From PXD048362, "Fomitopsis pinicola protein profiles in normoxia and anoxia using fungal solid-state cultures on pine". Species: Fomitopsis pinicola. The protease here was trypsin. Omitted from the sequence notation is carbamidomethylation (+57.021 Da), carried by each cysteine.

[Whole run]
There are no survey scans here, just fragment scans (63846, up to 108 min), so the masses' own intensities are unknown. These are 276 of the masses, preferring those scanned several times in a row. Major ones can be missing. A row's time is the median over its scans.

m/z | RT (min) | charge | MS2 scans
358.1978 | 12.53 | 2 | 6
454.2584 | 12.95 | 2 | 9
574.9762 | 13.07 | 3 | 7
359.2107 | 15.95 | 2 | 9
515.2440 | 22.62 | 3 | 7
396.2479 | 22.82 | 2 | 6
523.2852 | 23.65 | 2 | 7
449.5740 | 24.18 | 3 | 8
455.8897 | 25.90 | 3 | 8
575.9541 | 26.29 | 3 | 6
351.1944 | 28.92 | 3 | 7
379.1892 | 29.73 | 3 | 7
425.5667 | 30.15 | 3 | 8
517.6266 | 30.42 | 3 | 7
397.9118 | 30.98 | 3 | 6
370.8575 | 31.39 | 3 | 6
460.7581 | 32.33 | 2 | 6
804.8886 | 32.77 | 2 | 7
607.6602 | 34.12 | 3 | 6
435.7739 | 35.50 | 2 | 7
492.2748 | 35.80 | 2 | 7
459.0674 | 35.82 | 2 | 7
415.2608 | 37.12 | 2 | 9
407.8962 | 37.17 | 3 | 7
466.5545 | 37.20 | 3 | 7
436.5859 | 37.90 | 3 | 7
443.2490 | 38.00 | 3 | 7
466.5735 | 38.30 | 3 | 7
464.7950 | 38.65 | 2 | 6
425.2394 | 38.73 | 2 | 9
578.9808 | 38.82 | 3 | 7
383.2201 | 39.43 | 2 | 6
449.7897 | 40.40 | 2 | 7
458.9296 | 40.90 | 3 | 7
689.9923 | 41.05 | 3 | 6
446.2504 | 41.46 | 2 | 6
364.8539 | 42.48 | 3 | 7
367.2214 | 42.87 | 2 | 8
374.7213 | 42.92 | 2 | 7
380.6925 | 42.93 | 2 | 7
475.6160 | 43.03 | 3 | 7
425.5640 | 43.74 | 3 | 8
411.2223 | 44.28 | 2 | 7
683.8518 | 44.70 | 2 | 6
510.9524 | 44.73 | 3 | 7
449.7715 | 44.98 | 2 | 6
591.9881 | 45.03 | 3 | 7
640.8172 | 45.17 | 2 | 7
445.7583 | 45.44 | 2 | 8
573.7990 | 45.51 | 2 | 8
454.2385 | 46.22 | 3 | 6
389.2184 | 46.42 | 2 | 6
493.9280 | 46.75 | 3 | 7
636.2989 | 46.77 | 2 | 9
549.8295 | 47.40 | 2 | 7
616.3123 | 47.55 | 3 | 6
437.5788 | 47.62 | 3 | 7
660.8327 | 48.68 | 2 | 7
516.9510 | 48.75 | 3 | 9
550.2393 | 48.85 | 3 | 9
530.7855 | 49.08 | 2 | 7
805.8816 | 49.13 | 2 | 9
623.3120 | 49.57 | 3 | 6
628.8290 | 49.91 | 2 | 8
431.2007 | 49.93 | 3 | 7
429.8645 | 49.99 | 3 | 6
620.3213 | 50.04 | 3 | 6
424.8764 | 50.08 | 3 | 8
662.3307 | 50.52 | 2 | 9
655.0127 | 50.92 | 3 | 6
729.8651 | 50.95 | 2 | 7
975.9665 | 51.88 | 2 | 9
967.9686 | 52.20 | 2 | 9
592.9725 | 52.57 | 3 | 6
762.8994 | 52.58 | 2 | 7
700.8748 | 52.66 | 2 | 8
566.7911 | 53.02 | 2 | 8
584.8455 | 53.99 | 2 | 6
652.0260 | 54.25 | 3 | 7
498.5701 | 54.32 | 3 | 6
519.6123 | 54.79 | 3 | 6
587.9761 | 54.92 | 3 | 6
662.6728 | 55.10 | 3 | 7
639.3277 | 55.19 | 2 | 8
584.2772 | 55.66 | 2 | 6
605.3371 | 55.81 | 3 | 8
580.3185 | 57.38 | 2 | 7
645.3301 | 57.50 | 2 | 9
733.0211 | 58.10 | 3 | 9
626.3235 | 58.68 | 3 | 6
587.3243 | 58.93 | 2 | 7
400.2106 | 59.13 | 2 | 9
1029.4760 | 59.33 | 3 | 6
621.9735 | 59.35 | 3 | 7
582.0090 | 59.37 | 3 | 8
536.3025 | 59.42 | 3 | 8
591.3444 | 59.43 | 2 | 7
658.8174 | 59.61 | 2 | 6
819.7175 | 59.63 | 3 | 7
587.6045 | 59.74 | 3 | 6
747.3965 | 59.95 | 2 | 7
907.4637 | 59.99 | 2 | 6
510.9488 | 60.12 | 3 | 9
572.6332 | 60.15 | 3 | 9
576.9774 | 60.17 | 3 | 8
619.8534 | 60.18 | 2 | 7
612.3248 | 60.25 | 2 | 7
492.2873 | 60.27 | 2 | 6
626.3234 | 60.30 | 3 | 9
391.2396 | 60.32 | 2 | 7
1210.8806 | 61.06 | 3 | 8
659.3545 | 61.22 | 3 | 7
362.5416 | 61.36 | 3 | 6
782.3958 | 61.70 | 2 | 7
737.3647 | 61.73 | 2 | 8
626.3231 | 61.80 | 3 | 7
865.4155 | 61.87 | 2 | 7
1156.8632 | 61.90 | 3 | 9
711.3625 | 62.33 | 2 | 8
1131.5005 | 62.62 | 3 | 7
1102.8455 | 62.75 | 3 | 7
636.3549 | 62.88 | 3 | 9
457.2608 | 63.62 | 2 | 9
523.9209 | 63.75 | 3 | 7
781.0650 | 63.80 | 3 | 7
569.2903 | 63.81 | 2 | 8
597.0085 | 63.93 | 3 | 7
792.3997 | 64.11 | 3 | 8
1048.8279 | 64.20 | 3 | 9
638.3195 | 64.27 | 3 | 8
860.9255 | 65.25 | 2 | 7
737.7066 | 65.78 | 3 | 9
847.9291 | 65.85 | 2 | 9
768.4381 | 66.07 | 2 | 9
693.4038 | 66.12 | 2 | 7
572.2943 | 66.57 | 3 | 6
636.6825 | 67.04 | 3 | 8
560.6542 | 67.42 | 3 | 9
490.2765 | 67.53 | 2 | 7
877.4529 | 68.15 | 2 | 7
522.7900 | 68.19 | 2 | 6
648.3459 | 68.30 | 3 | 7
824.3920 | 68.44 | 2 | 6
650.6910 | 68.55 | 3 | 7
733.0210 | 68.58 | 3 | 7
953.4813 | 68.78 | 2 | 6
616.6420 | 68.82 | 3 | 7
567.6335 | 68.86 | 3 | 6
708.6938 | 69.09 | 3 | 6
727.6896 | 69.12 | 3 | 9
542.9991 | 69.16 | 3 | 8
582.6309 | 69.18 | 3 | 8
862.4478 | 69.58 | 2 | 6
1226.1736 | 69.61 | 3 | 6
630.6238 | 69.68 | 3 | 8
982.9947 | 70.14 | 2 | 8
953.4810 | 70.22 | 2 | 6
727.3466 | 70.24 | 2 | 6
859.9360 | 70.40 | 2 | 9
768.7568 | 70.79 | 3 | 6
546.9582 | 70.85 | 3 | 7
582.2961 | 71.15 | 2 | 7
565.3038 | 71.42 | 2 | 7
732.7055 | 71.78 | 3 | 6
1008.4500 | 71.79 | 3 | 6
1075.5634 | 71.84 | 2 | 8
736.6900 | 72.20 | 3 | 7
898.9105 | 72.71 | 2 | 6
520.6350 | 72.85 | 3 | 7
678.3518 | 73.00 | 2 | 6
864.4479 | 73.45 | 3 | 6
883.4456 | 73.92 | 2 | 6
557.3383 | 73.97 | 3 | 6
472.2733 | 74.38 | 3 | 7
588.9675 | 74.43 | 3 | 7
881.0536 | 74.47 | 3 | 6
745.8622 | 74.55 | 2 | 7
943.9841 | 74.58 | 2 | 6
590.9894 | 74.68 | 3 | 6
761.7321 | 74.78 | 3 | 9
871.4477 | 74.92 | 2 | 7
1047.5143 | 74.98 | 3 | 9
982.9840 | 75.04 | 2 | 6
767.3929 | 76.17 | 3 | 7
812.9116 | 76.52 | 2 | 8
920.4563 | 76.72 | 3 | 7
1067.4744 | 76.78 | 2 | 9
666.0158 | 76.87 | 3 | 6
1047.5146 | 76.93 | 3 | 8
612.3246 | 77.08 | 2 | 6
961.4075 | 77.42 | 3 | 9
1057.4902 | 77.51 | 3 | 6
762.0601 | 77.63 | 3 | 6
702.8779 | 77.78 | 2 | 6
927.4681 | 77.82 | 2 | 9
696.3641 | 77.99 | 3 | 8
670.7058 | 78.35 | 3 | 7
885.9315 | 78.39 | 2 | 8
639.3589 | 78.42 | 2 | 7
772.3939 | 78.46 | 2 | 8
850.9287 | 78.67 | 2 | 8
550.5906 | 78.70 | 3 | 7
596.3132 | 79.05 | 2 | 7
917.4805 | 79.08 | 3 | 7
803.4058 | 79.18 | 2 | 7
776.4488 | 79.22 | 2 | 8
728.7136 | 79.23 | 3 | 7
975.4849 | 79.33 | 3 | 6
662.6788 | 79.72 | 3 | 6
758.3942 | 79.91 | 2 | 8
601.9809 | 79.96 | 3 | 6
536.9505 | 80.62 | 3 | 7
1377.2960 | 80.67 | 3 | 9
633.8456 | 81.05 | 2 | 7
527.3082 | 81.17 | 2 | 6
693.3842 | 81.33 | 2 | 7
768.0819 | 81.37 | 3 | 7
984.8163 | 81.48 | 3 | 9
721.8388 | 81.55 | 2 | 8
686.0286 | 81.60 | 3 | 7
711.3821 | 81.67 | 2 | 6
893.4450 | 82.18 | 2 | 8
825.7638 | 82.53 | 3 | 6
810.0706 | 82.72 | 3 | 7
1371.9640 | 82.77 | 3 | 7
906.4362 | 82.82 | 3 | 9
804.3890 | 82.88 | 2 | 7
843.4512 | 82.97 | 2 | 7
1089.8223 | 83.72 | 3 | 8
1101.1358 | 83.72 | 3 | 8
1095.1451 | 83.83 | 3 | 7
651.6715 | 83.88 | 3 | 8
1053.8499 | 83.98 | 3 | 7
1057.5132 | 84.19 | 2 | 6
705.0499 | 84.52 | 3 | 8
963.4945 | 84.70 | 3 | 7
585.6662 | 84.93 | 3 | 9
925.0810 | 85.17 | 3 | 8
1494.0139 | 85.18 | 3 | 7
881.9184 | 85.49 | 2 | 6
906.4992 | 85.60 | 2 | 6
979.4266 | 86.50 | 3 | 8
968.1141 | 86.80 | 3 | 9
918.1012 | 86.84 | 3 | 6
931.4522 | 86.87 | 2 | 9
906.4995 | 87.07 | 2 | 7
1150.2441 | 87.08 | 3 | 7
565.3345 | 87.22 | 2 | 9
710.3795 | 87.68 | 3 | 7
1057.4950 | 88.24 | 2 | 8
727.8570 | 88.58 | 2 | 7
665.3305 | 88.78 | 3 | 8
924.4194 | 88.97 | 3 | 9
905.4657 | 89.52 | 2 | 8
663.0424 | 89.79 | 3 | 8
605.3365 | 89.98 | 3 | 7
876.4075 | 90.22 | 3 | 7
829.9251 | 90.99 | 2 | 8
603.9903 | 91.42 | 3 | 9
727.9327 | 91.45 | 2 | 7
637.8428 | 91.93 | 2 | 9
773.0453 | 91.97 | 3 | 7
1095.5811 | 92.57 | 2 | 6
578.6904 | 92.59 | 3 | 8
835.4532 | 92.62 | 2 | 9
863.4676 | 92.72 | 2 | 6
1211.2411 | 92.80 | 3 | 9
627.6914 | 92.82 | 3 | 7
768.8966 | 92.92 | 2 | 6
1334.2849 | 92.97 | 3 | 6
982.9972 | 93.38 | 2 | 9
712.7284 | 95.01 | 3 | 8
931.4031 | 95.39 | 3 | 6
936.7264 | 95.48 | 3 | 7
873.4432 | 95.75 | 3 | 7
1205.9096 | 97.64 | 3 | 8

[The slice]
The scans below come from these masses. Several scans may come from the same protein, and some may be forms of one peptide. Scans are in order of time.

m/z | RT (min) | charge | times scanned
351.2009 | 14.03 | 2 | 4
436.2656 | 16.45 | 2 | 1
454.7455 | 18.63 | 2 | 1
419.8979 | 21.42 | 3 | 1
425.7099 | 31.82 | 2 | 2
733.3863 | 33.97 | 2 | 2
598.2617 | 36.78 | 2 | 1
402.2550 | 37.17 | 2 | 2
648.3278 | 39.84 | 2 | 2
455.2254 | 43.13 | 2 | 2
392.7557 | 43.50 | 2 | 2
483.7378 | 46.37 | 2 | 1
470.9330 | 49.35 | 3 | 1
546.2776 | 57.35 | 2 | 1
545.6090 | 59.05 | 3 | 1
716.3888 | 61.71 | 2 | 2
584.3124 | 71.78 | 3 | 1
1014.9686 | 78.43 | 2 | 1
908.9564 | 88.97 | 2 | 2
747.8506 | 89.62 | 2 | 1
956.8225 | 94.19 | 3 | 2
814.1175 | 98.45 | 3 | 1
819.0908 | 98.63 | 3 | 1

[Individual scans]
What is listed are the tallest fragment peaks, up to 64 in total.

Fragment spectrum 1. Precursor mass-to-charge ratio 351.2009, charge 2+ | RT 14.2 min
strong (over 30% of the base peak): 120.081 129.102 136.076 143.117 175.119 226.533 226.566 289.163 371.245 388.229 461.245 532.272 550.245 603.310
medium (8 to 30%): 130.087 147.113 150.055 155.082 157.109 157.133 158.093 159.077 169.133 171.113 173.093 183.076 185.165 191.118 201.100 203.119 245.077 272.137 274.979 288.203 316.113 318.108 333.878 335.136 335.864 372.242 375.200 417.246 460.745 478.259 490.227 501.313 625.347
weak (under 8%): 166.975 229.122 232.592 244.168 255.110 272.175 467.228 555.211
Peaks accounted for: no assignments
ID: unknown

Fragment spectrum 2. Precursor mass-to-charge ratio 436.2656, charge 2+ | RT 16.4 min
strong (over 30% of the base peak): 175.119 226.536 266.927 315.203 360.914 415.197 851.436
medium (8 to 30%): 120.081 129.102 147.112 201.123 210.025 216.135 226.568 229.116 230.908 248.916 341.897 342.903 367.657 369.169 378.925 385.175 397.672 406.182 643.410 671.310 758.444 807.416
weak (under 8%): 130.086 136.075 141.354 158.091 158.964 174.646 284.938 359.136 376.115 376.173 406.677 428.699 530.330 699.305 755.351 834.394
Peaks accounted for: {"147.112": "y1", "315.203": "y3", "530.330": "y5", "643.410": "y6", "758.444": "y7", "229.116": "b2", "129.102": "y1-H2O", "130.086": "y1-NH3", "201.123": "a2"}
ID: IDLSKPAK
Match confidence: 90%
Competing matches: nothing close
Protein: Phosphoacetylglucosamine mutase (FOMPIDRAFT_1141107, S8EFM0, Fomitopsis schrenkii)

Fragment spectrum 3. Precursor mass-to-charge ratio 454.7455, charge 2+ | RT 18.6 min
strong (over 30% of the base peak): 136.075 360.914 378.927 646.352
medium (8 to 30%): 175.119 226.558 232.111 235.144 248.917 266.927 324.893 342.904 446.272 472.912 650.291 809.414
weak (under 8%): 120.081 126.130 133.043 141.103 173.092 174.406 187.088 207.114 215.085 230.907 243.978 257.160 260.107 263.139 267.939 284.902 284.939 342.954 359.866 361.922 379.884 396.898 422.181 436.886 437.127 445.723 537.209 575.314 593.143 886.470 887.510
Peaks accounted for: {"175.119": "y1", "446.272": "y4", "575.314": "y5", "646.352": "y6", "809.414": "y7", "263.139": "b2", "257.160": "y2-NH3", "235.144": "a2", "136.075": "Imm-Y"}
ID: VYAEATVR
Match confidence: 99%
Competing matches: nothing close
Protein: Phosphoacetylglucosamine mutase (FOMPIDRAFT_1141107, S8EFM0, Fomitopsis schrenkii)

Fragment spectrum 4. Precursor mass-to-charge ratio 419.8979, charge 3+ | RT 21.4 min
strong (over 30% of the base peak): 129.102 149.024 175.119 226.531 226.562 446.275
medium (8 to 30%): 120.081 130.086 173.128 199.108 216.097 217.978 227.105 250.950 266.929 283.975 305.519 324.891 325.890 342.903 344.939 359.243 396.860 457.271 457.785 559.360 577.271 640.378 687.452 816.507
Peaks accounted for: {"175.119": "y1", "359.243": "y3", "446.275": "y4", "559.360": "y5", "687.452": "y6", "816.507": "y7", "457.271": "y8^2+", "216.097": "b2"}
ID: NTEPEKLSAIR
Match confidence: 99%
Competing matches: nothing close
Protein: HMG box domain-containing protein (FOMPIDRAFT_1026247, S8F603, Fomitopsis schrenkii)

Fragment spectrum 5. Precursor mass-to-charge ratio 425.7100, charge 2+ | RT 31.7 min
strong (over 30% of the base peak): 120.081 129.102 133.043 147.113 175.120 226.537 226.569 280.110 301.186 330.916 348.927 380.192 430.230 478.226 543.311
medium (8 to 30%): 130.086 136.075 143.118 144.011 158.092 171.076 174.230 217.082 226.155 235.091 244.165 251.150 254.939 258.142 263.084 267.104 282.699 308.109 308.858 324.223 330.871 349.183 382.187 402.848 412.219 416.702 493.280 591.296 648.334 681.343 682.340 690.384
Peaks accounted for: {"147.113": "y1", "244.165": "y2", "301.186": "y3", "430.230": "y4", "543.311": "y5", "690.384": "y6", "308.109": "b2", "129.102": "y1-H2O", "130.086": "y1-NH3", "226.155": "y2-H2O", "412.219": "y4-H2O", "133.043": "a1", "280.110": "a2", "416.702": "precursor-H2O^2+", "120.081": "Imm-F"}
ID: CFLEGPK
Match confidence: 99%
Competing matches: nothing close
Protein: AB hydrolase-1 domain-containing protein (FOMPIDRAFT_1127994, S8DXK4, Fomitopsis schrenkii)
Apparently also in the isolation window: LHEIMGIESSR [z=3] - y1 175.120, b2 251.150, y3 349.183, b3 380.192, y4 478.226, b4 493.280, y6 648.334, b6 681.343

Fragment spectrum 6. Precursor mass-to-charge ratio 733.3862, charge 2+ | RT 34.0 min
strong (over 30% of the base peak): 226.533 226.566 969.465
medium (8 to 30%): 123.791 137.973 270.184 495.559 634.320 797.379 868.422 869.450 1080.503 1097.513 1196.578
Peaks accounted for: {"634.320": "y7", "797.379": "y8", "868.422": "y9", "969.465": "y10", "1097.513": "y11", "1196.578": "y12", "270.184": "b3", "1080.503": "y11-NH3"}
ID: VGIVQTAYANGGSTK
Match confidence: 90%
Competing matches: nothing close
Protein: Phosphoacetylglucosamine mutase (FOMPIDRAFT_1141107, S8EFM0, Fomitopsis schrenkii)

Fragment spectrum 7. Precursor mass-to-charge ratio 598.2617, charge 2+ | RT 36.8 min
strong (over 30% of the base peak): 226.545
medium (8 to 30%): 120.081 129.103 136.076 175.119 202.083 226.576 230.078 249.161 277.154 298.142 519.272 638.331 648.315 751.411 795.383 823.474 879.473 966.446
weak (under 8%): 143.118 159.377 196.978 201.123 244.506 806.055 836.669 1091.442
Peaks accounted for: {"175.119": "y1", "519.272": "y4", "648.315": "y5", "795.383": "y6", "966.446": "y8", "230.078": "b2", "202.083": "a2", "120.081": "Imm-F"}
ID: NDGNFEACLR
Match confidence: 99%
Competing matches: nothing close
Protein: AB hydrolase-1 domain-containing protein (FOMPIDRAFT_1127994, S8DXK4, Fomitopsis schrenkii)

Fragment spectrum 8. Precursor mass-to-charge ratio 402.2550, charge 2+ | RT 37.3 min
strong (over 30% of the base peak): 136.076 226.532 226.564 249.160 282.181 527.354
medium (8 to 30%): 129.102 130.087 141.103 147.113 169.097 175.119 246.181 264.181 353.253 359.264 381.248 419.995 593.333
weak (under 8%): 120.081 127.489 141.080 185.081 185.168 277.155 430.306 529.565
Peaks accounted for: {"147.113": "y1", "246.181": "y2", "359.264": "y3", "430.306": "y4", "527.354": "y5", "264.181": "y5^2+", "277.155": "b2", "129.102": "y1-H2O", "130.087": "y1-NH3", "249.160": "a2", "141.103": "internal-PA-CO", "169.097": "internal-PA", "282.181": "internal-PAI", "381.248": "internal-PAIV", "136.076": "Imm-Y"}
ID: LYPAIVK
Match confidence: 99%
Competing matches: nothing close
Protein: Signal recognition particle subunit SRP68 (FOMPIDRAFT_1051844, S8FI71, Fomitopsis schrenkii)

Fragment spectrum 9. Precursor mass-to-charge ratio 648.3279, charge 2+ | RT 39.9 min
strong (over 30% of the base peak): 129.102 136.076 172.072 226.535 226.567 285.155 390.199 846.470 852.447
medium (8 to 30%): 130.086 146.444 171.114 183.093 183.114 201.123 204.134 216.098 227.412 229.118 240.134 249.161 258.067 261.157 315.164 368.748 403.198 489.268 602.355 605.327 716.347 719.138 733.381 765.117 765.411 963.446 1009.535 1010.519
Peaks accounted for: {"204.134": "y2", "390.199": "y4", "489.268": "y5", "602.355": "y6", "765.411": "y7", "852.447": "y8", "229.118": "b2", "129.102": "y1-H2O", "130.086": "y1-NH3", "315.164": "y3-H2O", "201.123": "a2", "136.076": "Imm-Y"}
ID: LDSQSYLVGEGK
Match confidence: 99%
Competing matches: nothing close
Protein: AB hydrolase-1 domain-containing protein (FOMPIDRAFT_1127994, S8DXK4, Fomitopsis schrenkii)
Apparently also in the isolation window: GNLYLQSSGLNK [z=2] - b2 172.072, y2 261.157, b3 285.155, y6 605.327, y7 733.381, y8 846.470, y9 1009.535

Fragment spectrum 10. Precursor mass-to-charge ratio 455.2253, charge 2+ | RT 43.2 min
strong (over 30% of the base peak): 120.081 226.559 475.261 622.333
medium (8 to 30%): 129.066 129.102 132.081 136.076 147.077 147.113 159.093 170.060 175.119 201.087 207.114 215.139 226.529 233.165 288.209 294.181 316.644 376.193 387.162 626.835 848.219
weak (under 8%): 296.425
Peaks accounted for: no assignments
ID: unidentified

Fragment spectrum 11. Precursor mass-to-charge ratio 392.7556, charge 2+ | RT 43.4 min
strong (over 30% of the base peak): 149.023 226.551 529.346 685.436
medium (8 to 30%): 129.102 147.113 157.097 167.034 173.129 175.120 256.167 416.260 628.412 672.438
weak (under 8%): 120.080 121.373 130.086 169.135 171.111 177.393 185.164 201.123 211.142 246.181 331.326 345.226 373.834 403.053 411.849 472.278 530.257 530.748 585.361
Peaks accounted for: {"175.120": "y1", "345.226": "y3", "416.260": "y4", "529.346": "y5", "628.412": "y6", "685.436": "y7", "157.097": "b2", "256.167": "b3", "129.102": "a2"}
ID: VGVLAGLR
Match confidence: 99%
Competing matches: nothing close
Protein: Phosphoacetylglucosamine mutase (FOMPIDRAFT_1141107, S8EFM0, Fomitopsis schrenkii)

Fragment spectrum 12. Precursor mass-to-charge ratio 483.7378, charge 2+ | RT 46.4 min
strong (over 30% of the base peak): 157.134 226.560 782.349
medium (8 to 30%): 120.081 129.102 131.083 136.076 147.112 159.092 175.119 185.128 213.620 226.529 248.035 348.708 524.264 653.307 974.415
Peaks accounted for: {"175.119": "y1", "524.264": "y3", "653.307": "y4", "782.349": "y5", "185.128": "b2", "157.134": "a2", "136.076": "Imm-Y", "159.092": "Imm-W"}
ID: ALEEWYR
Match confidence: 99%
Competing matches: nothing close
Protein: HMG box domain-containing protein (FOMPIDRAFT_1026247, S8F603, Fomitopsis schrenkii)

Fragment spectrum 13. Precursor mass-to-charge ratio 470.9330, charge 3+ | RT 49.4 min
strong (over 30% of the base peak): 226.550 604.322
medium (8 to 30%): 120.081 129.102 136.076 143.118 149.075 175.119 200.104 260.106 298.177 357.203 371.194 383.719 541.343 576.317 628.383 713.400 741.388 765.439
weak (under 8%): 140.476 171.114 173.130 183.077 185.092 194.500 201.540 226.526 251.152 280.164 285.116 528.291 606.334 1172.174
Peaks accounted for: {"175.119": "y1", "541.343": "y5", "628.383": "y6", "765.439": "y7", "200.104": "b2", "183.077": "b2-NH3", "136.076": "Imm-Y"}
ID: AQYAVLHSLGVPR
Match confidence: 90%
Competing matches: nothing close
Protein: AB hydrolase-1 domain-containing protein (FOMPIDRAFT_1127994, S8DXK4, Fomitopsis schrenkii)

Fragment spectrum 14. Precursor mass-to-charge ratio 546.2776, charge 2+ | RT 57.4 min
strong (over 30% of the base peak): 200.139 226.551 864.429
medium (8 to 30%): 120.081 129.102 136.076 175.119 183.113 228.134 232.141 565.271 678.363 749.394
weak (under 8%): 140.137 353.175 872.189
Peaks accounted for: {"175.119": "y1", "232.141": "y2", "565.271": "y5", "678.363": "y6", "749.394": "y7", "864.429": "y8", "228.134": "b2", "200.139": "a2", "120.081": "Imm-F"}
ID: NIDALAFDGR
Match confidence: 99%
Competing matches: nothing close
Protein: Enoyl reductase (ER) domain-containing protein (FOMPIDRAFT_161321, S8EAF2, Fomitopsis schrenkii)

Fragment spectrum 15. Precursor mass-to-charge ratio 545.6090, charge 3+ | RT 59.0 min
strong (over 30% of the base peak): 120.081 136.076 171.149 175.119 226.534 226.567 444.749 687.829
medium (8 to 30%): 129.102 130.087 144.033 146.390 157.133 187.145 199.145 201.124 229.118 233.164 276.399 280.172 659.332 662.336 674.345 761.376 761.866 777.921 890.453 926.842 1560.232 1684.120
Peaks accounted for: {"175.119": "y1", "280.172": "y4^2+", "674.345": "y5", "444.749": "y7^2+", "659.332": "y11^2+", "687.829": "y12^2+", "761.376": "y13^2+", "233.164": "a2", "120.081": "Imm-F"}
ID: IFGNAEDTLDDLRR
Match confidence: 99%
Competing matches: nothing close
Protein: Methyltransferase domain-containing protein (FOMPIDRAFT_76973, S8F694, Fomitopsis schrenkii)

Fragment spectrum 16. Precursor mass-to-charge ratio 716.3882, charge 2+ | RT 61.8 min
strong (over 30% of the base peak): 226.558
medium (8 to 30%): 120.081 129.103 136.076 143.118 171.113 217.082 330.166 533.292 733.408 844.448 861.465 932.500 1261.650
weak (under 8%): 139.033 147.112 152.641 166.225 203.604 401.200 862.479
Peaks accounted for: {"147.112": "y1", "533.292": "y5", "733.408": "y7", "861.465": "y8", "932.500": "y9", "1261.650": "y12", "171.113": "b2", "129.103": "y1-H2O", "143.118": "a2", "330.166": "internal-SEL", "401.200": "internal-ASEL"}
ID: VASELAQSLGDTLK
Match confidence: 90%
Competing matches: nothing close
Protein: Phosphoacetylglucosamine mutase (FOMPIDRAFT_1141107, S8EFM0, Fomitopsis schrenkii)

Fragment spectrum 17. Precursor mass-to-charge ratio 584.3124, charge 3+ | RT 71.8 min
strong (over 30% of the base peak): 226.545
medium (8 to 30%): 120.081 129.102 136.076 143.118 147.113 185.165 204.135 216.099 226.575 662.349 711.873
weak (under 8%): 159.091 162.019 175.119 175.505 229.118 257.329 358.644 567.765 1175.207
Peaks accounted for: {"147.113": "y1", "204.135": "y2", "662.349": "y12^2+", "711.873": "y13^2+", "216.099": "b2", "129.102": "y1-H2O", "136.076": "Imm-Y"}
ID: SQLVEDYDKVLASVGK
Match confidence: 90%
Competing matches: nothing close
Protein: Signal recognition particle subunit SRP68 (FOMPIDRAFT_1051844, S8FI71, Fomitopsis schrenkii)

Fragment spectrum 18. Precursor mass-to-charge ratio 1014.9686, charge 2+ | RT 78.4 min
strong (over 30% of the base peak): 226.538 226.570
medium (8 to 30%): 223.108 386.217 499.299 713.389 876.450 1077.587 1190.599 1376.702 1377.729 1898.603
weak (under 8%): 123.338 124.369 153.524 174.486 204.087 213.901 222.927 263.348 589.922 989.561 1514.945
Peaks accounted for: {"386.217": "y3", "499.299": "y4", "713.389": "y6", "876.450": "y7", "989.561": "y8", "1190.599": "y10", "1376.702": "y11", "223.108": "a2"}
ID: SYSGEEWNSLYVDLPNR
Match confidence: 90%
Competing matches: nothing close
Protein: Phosphoacetylglucosamine mutase (FOMPIDRAFT_1141107, S8EFM0, Fomitopsis schrenkii)

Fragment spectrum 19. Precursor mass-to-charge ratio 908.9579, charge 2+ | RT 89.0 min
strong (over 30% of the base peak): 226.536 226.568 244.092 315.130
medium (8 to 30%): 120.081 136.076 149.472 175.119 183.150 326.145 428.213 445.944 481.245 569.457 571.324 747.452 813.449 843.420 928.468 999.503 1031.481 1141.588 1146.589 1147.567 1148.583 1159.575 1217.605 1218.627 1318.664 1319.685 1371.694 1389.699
Peaks accounted for: {"175.119": "y1", "571.324": "y5", "813.449": "y7", "928.468": "y8", "999.503": "y9", "1146.589": "y10", "1217.605": "y11", "1318.664": "y12", "1389.699": "y13", "244.092": "b2", "315.130": "b3", "428.213": "b4", "1371.694": "y13-H2O", "481.245": "b5-H2O", "120.081": "Imm-F"}
ID: DQALATAFADEIGPEIR
Match confidence: 99%
Competing matches: nothing close
Protein: Signal recognition particle subunit SRP68 (FOMPIDRAFT_1051844, S8FI71, Fomitopsis schrenkii)

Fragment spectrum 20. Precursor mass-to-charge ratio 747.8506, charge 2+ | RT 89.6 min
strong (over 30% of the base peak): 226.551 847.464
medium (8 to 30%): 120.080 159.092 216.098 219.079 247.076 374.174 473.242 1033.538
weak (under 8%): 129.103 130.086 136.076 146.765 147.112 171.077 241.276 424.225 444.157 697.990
Peaks accounted for: no assignments
ID: unassigned

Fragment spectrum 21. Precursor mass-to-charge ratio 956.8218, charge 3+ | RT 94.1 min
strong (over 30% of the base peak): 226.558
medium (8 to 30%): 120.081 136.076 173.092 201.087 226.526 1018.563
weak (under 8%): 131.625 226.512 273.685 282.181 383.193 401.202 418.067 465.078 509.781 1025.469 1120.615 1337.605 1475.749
Peaks accounted for: {"1018.563": "y10", "509.781": "y10^2+", "1475.749": "y16", "201.087": "b2", "401.202": "b4", "383.193": "b4-H2O", "173.092": "a2", "120.081": "Imm-F"}
ID: AELSVIDSVWGHVAGGSANPADVAFVTAK
Match confidence: 60%
Competing matches: nothing close
Protein: AB hydrolase-1 domain-containing protein (FOMPIDRAFT_1127994, S8DXK4, Fomitopsis schrenkii), if the peptide is right

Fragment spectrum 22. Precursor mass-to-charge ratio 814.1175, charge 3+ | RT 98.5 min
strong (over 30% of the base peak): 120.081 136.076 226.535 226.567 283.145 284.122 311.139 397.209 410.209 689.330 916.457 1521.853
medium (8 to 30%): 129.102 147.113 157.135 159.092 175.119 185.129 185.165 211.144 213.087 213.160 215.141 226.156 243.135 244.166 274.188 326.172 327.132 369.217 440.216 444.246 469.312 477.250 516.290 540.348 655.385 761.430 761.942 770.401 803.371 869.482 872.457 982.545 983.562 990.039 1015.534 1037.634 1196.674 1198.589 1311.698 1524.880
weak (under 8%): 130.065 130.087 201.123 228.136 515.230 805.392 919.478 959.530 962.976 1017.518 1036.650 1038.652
Peaks accounted for: {"147.113": "y1", "244.166": "y2", "469.312": "y4", "540.348": "y5", "655.385": "y6", "770.401": "y7", "869.482": "y8", "982.545": "y9", "1196.674": "y11", "1311.698": "y12", "1521.853": "y14", "761.430": "y14^2+", "959.530": "y18^2+", "311.139": "b2", "410.209": "b3", "919.478": "b8", "129.102": "y1-H2O", "130.087": "y1-NH3", "226.156": "y2-H2O", "283.145": "a2", "157.135": "internal-AL-CO", "185.129": "internal-AL", "185.165": "internal-VL-CO", "211.144": "internal-LP", "213.087": "internal-PD", "213.160": "internal-VL", "215.141": "internal-TL", "284.122": "internal-PDA", "326.172": "internal-LPD", "397.209": "internal-LPDA", "120.081": "Imm-F", "136.076": "Imm-Y"}
ID: YFVLPDALPLDTLLVDDAPKPK
Match confidence: 99%
Competing matches: nothing close
Protein: Small nuclear ribonucleoprotein Sm D1 (FOMPIDRAFT_1033080, S8DQN3, Fomitopsis schrenkii)

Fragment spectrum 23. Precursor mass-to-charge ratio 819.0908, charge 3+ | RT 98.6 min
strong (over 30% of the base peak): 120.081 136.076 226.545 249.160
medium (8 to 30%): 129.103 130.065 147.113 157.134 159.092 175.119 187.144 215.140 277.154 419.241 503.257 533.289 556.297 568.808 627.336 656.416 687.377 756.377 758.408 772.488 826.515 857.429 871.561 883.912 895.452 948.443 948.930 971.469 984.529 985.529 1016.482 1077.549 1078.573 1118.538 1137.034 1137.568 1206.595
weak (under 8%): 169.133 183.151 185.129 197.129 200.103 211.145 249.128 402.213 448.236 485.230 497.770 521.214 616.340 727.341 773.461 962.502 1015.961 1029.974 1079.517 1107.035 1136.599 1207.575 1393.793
Peaks accounted for: {"175.119": "y1", "503.257": "y5", "616.340": "y6", "687.377": "y7", "758.408": "y8", "962.502": "y10", "1077.549": "y11", "895.452": "b9", "448.236": "b9^2+", "497.770": "b10^2+", "533.289": "b11^2+", "1136.599": "b12", "568.808": "b12^2+", "984.529": "y21-H2O^2+", "120.081": "Imm-F"}
ID: DTRPSGPALVAALEDGFAAIGAEAR
Match confidence: 99%
Competing matches: nothing close
Protein: Phosphoacetylglucosamine mutase (FOMPIDRAFT_1141107, S8EFM0, Fomitopsis schrenkii)

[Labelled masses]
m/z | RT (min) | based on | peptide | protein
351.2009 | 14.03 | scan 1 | unassigned | -
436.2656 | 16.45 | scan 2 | IDLSKPAK | Phosphoacetylglucosamine mutase (S8EFM0)
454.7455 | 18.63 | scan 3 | VYAEATVR | Phosphoacetylglucosamine mutase (S8EFM0)
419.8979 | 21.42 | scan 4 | NTEPEKLSAIR | HMG box domain-containing protein (S8F603)
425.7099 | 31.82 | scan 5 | CFLEGPK | AB hydrolase-1 domain-containing protein (S8DXK4)
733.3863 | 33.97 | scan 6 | VGIVQTAYANGGSTK | Phosphoacetylglucosamine mutase (S8EFM0)
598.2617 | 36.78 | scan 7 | NDGNFEACLR | AB hydrolase-1 domain-containing protein (S8DXK4)
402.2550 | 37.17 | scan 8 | LYPAIVK | Signal recognition particle subunit SRP68 (S8FI71)
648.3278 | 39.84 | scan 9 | LDSQSYLVGEGK | AB hydrolase-1 domain-containing protein (S8DXK4)
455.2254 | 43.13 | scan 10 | unassigned | -
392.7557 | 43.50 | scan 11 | VGVLAGLR | Phosphoacetylglucosamine mutase (S8EFM0)
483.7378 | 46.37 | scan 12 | ALEEWYR | HMG box domain-containing protein (S8F603)
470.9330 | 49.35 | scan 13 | AQYAVLHSLGVPR | AB hydrolase-1 domain-containing protein (S8DXK4)
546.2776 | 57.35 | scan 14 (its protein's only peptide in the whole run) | NIDALAFDGR | Enoyl reductase (ER) domain-containing protein (S8EAF2) (rests on one peptide)
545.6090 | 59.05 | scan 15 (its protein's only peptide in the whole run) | IFGNAEDTLDDLRR | Methyltransferase domain-containing protein (S8F694) (rests on one peptide)
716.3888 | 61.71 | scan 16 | VASELAQSLGDTLK | Phosphoacetylglucosamine mutase (S8EFM0)
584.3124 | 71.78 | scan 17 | SQLVEDYDKVLASVGK | Signal recognition particle subunit SRP68 (S8FI71)
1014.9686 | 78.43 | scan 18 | SYSGEEWNSLYVDLPNR | Phosphoacetylglucosamine mutase (S8EFM0)
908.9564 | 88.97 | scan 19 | DQALATAFADEIGPEIR | Signal recognition particle subunit SRP68 (S8FI71)
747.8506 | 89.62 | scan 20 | unassigned | -
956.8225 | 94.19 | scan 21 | AELSVIDSVWGHVAGGSANPADVAFVTAK (uncertain) | AB hydrolase-1 domain-containing protein (S8DXK4), if the peptide is right
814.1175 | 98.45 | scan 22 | YFVLPDALPLDTLLVDDAPKPK | Small nuclear ribonucleoprotein Sm D1 (S8DQN3)
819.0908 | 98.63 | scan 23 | DTRPSGPALVAALEDGFAAIGAEAR | Phosphoacetylglucosamine mutase (S8EFM0)

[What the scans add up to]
- Scans 2, 3, 6, 11, 16, 18 and 23: 7 peptides of Phosphoacetylglucosamine mutase (FOMPIDRAFT_1141107, S8EFM0, Fomitopsis schrenkii). These scans cover residues 45-52, 120-127, 133-157, 224-237, 332-346, 441-457 and 513-520 of its 550 residues.
- Scans 4 and 12: 2 peptides of HMG box domain-containing protein (FOMPIDRAFT_1026247, S8F603, Fomitopsis schrenkii). These scans cover residues 177-194 of its 279 residues.
- Scans 5, 7, 9 and 13: 4 peptides of AB hydrolase-1 domain-containing protein (FOMPIDRAFT_1127994, S8DXK4, Fomitopsis schrenkii). These scans cover residues 54-65, 106-118, 161-167 and 258-267 of its 333 residues. Scan 21 may belong here too.
- Scans 8, 17 and 19: 3 peptides of Signal recognition particle subunit SRP68 (FOMPIDRAFT_1051844, S8FI71, Fomitopsis schrenkii). These scans cover residues 202-218, 245-260 and 431-437 of its 647 residues.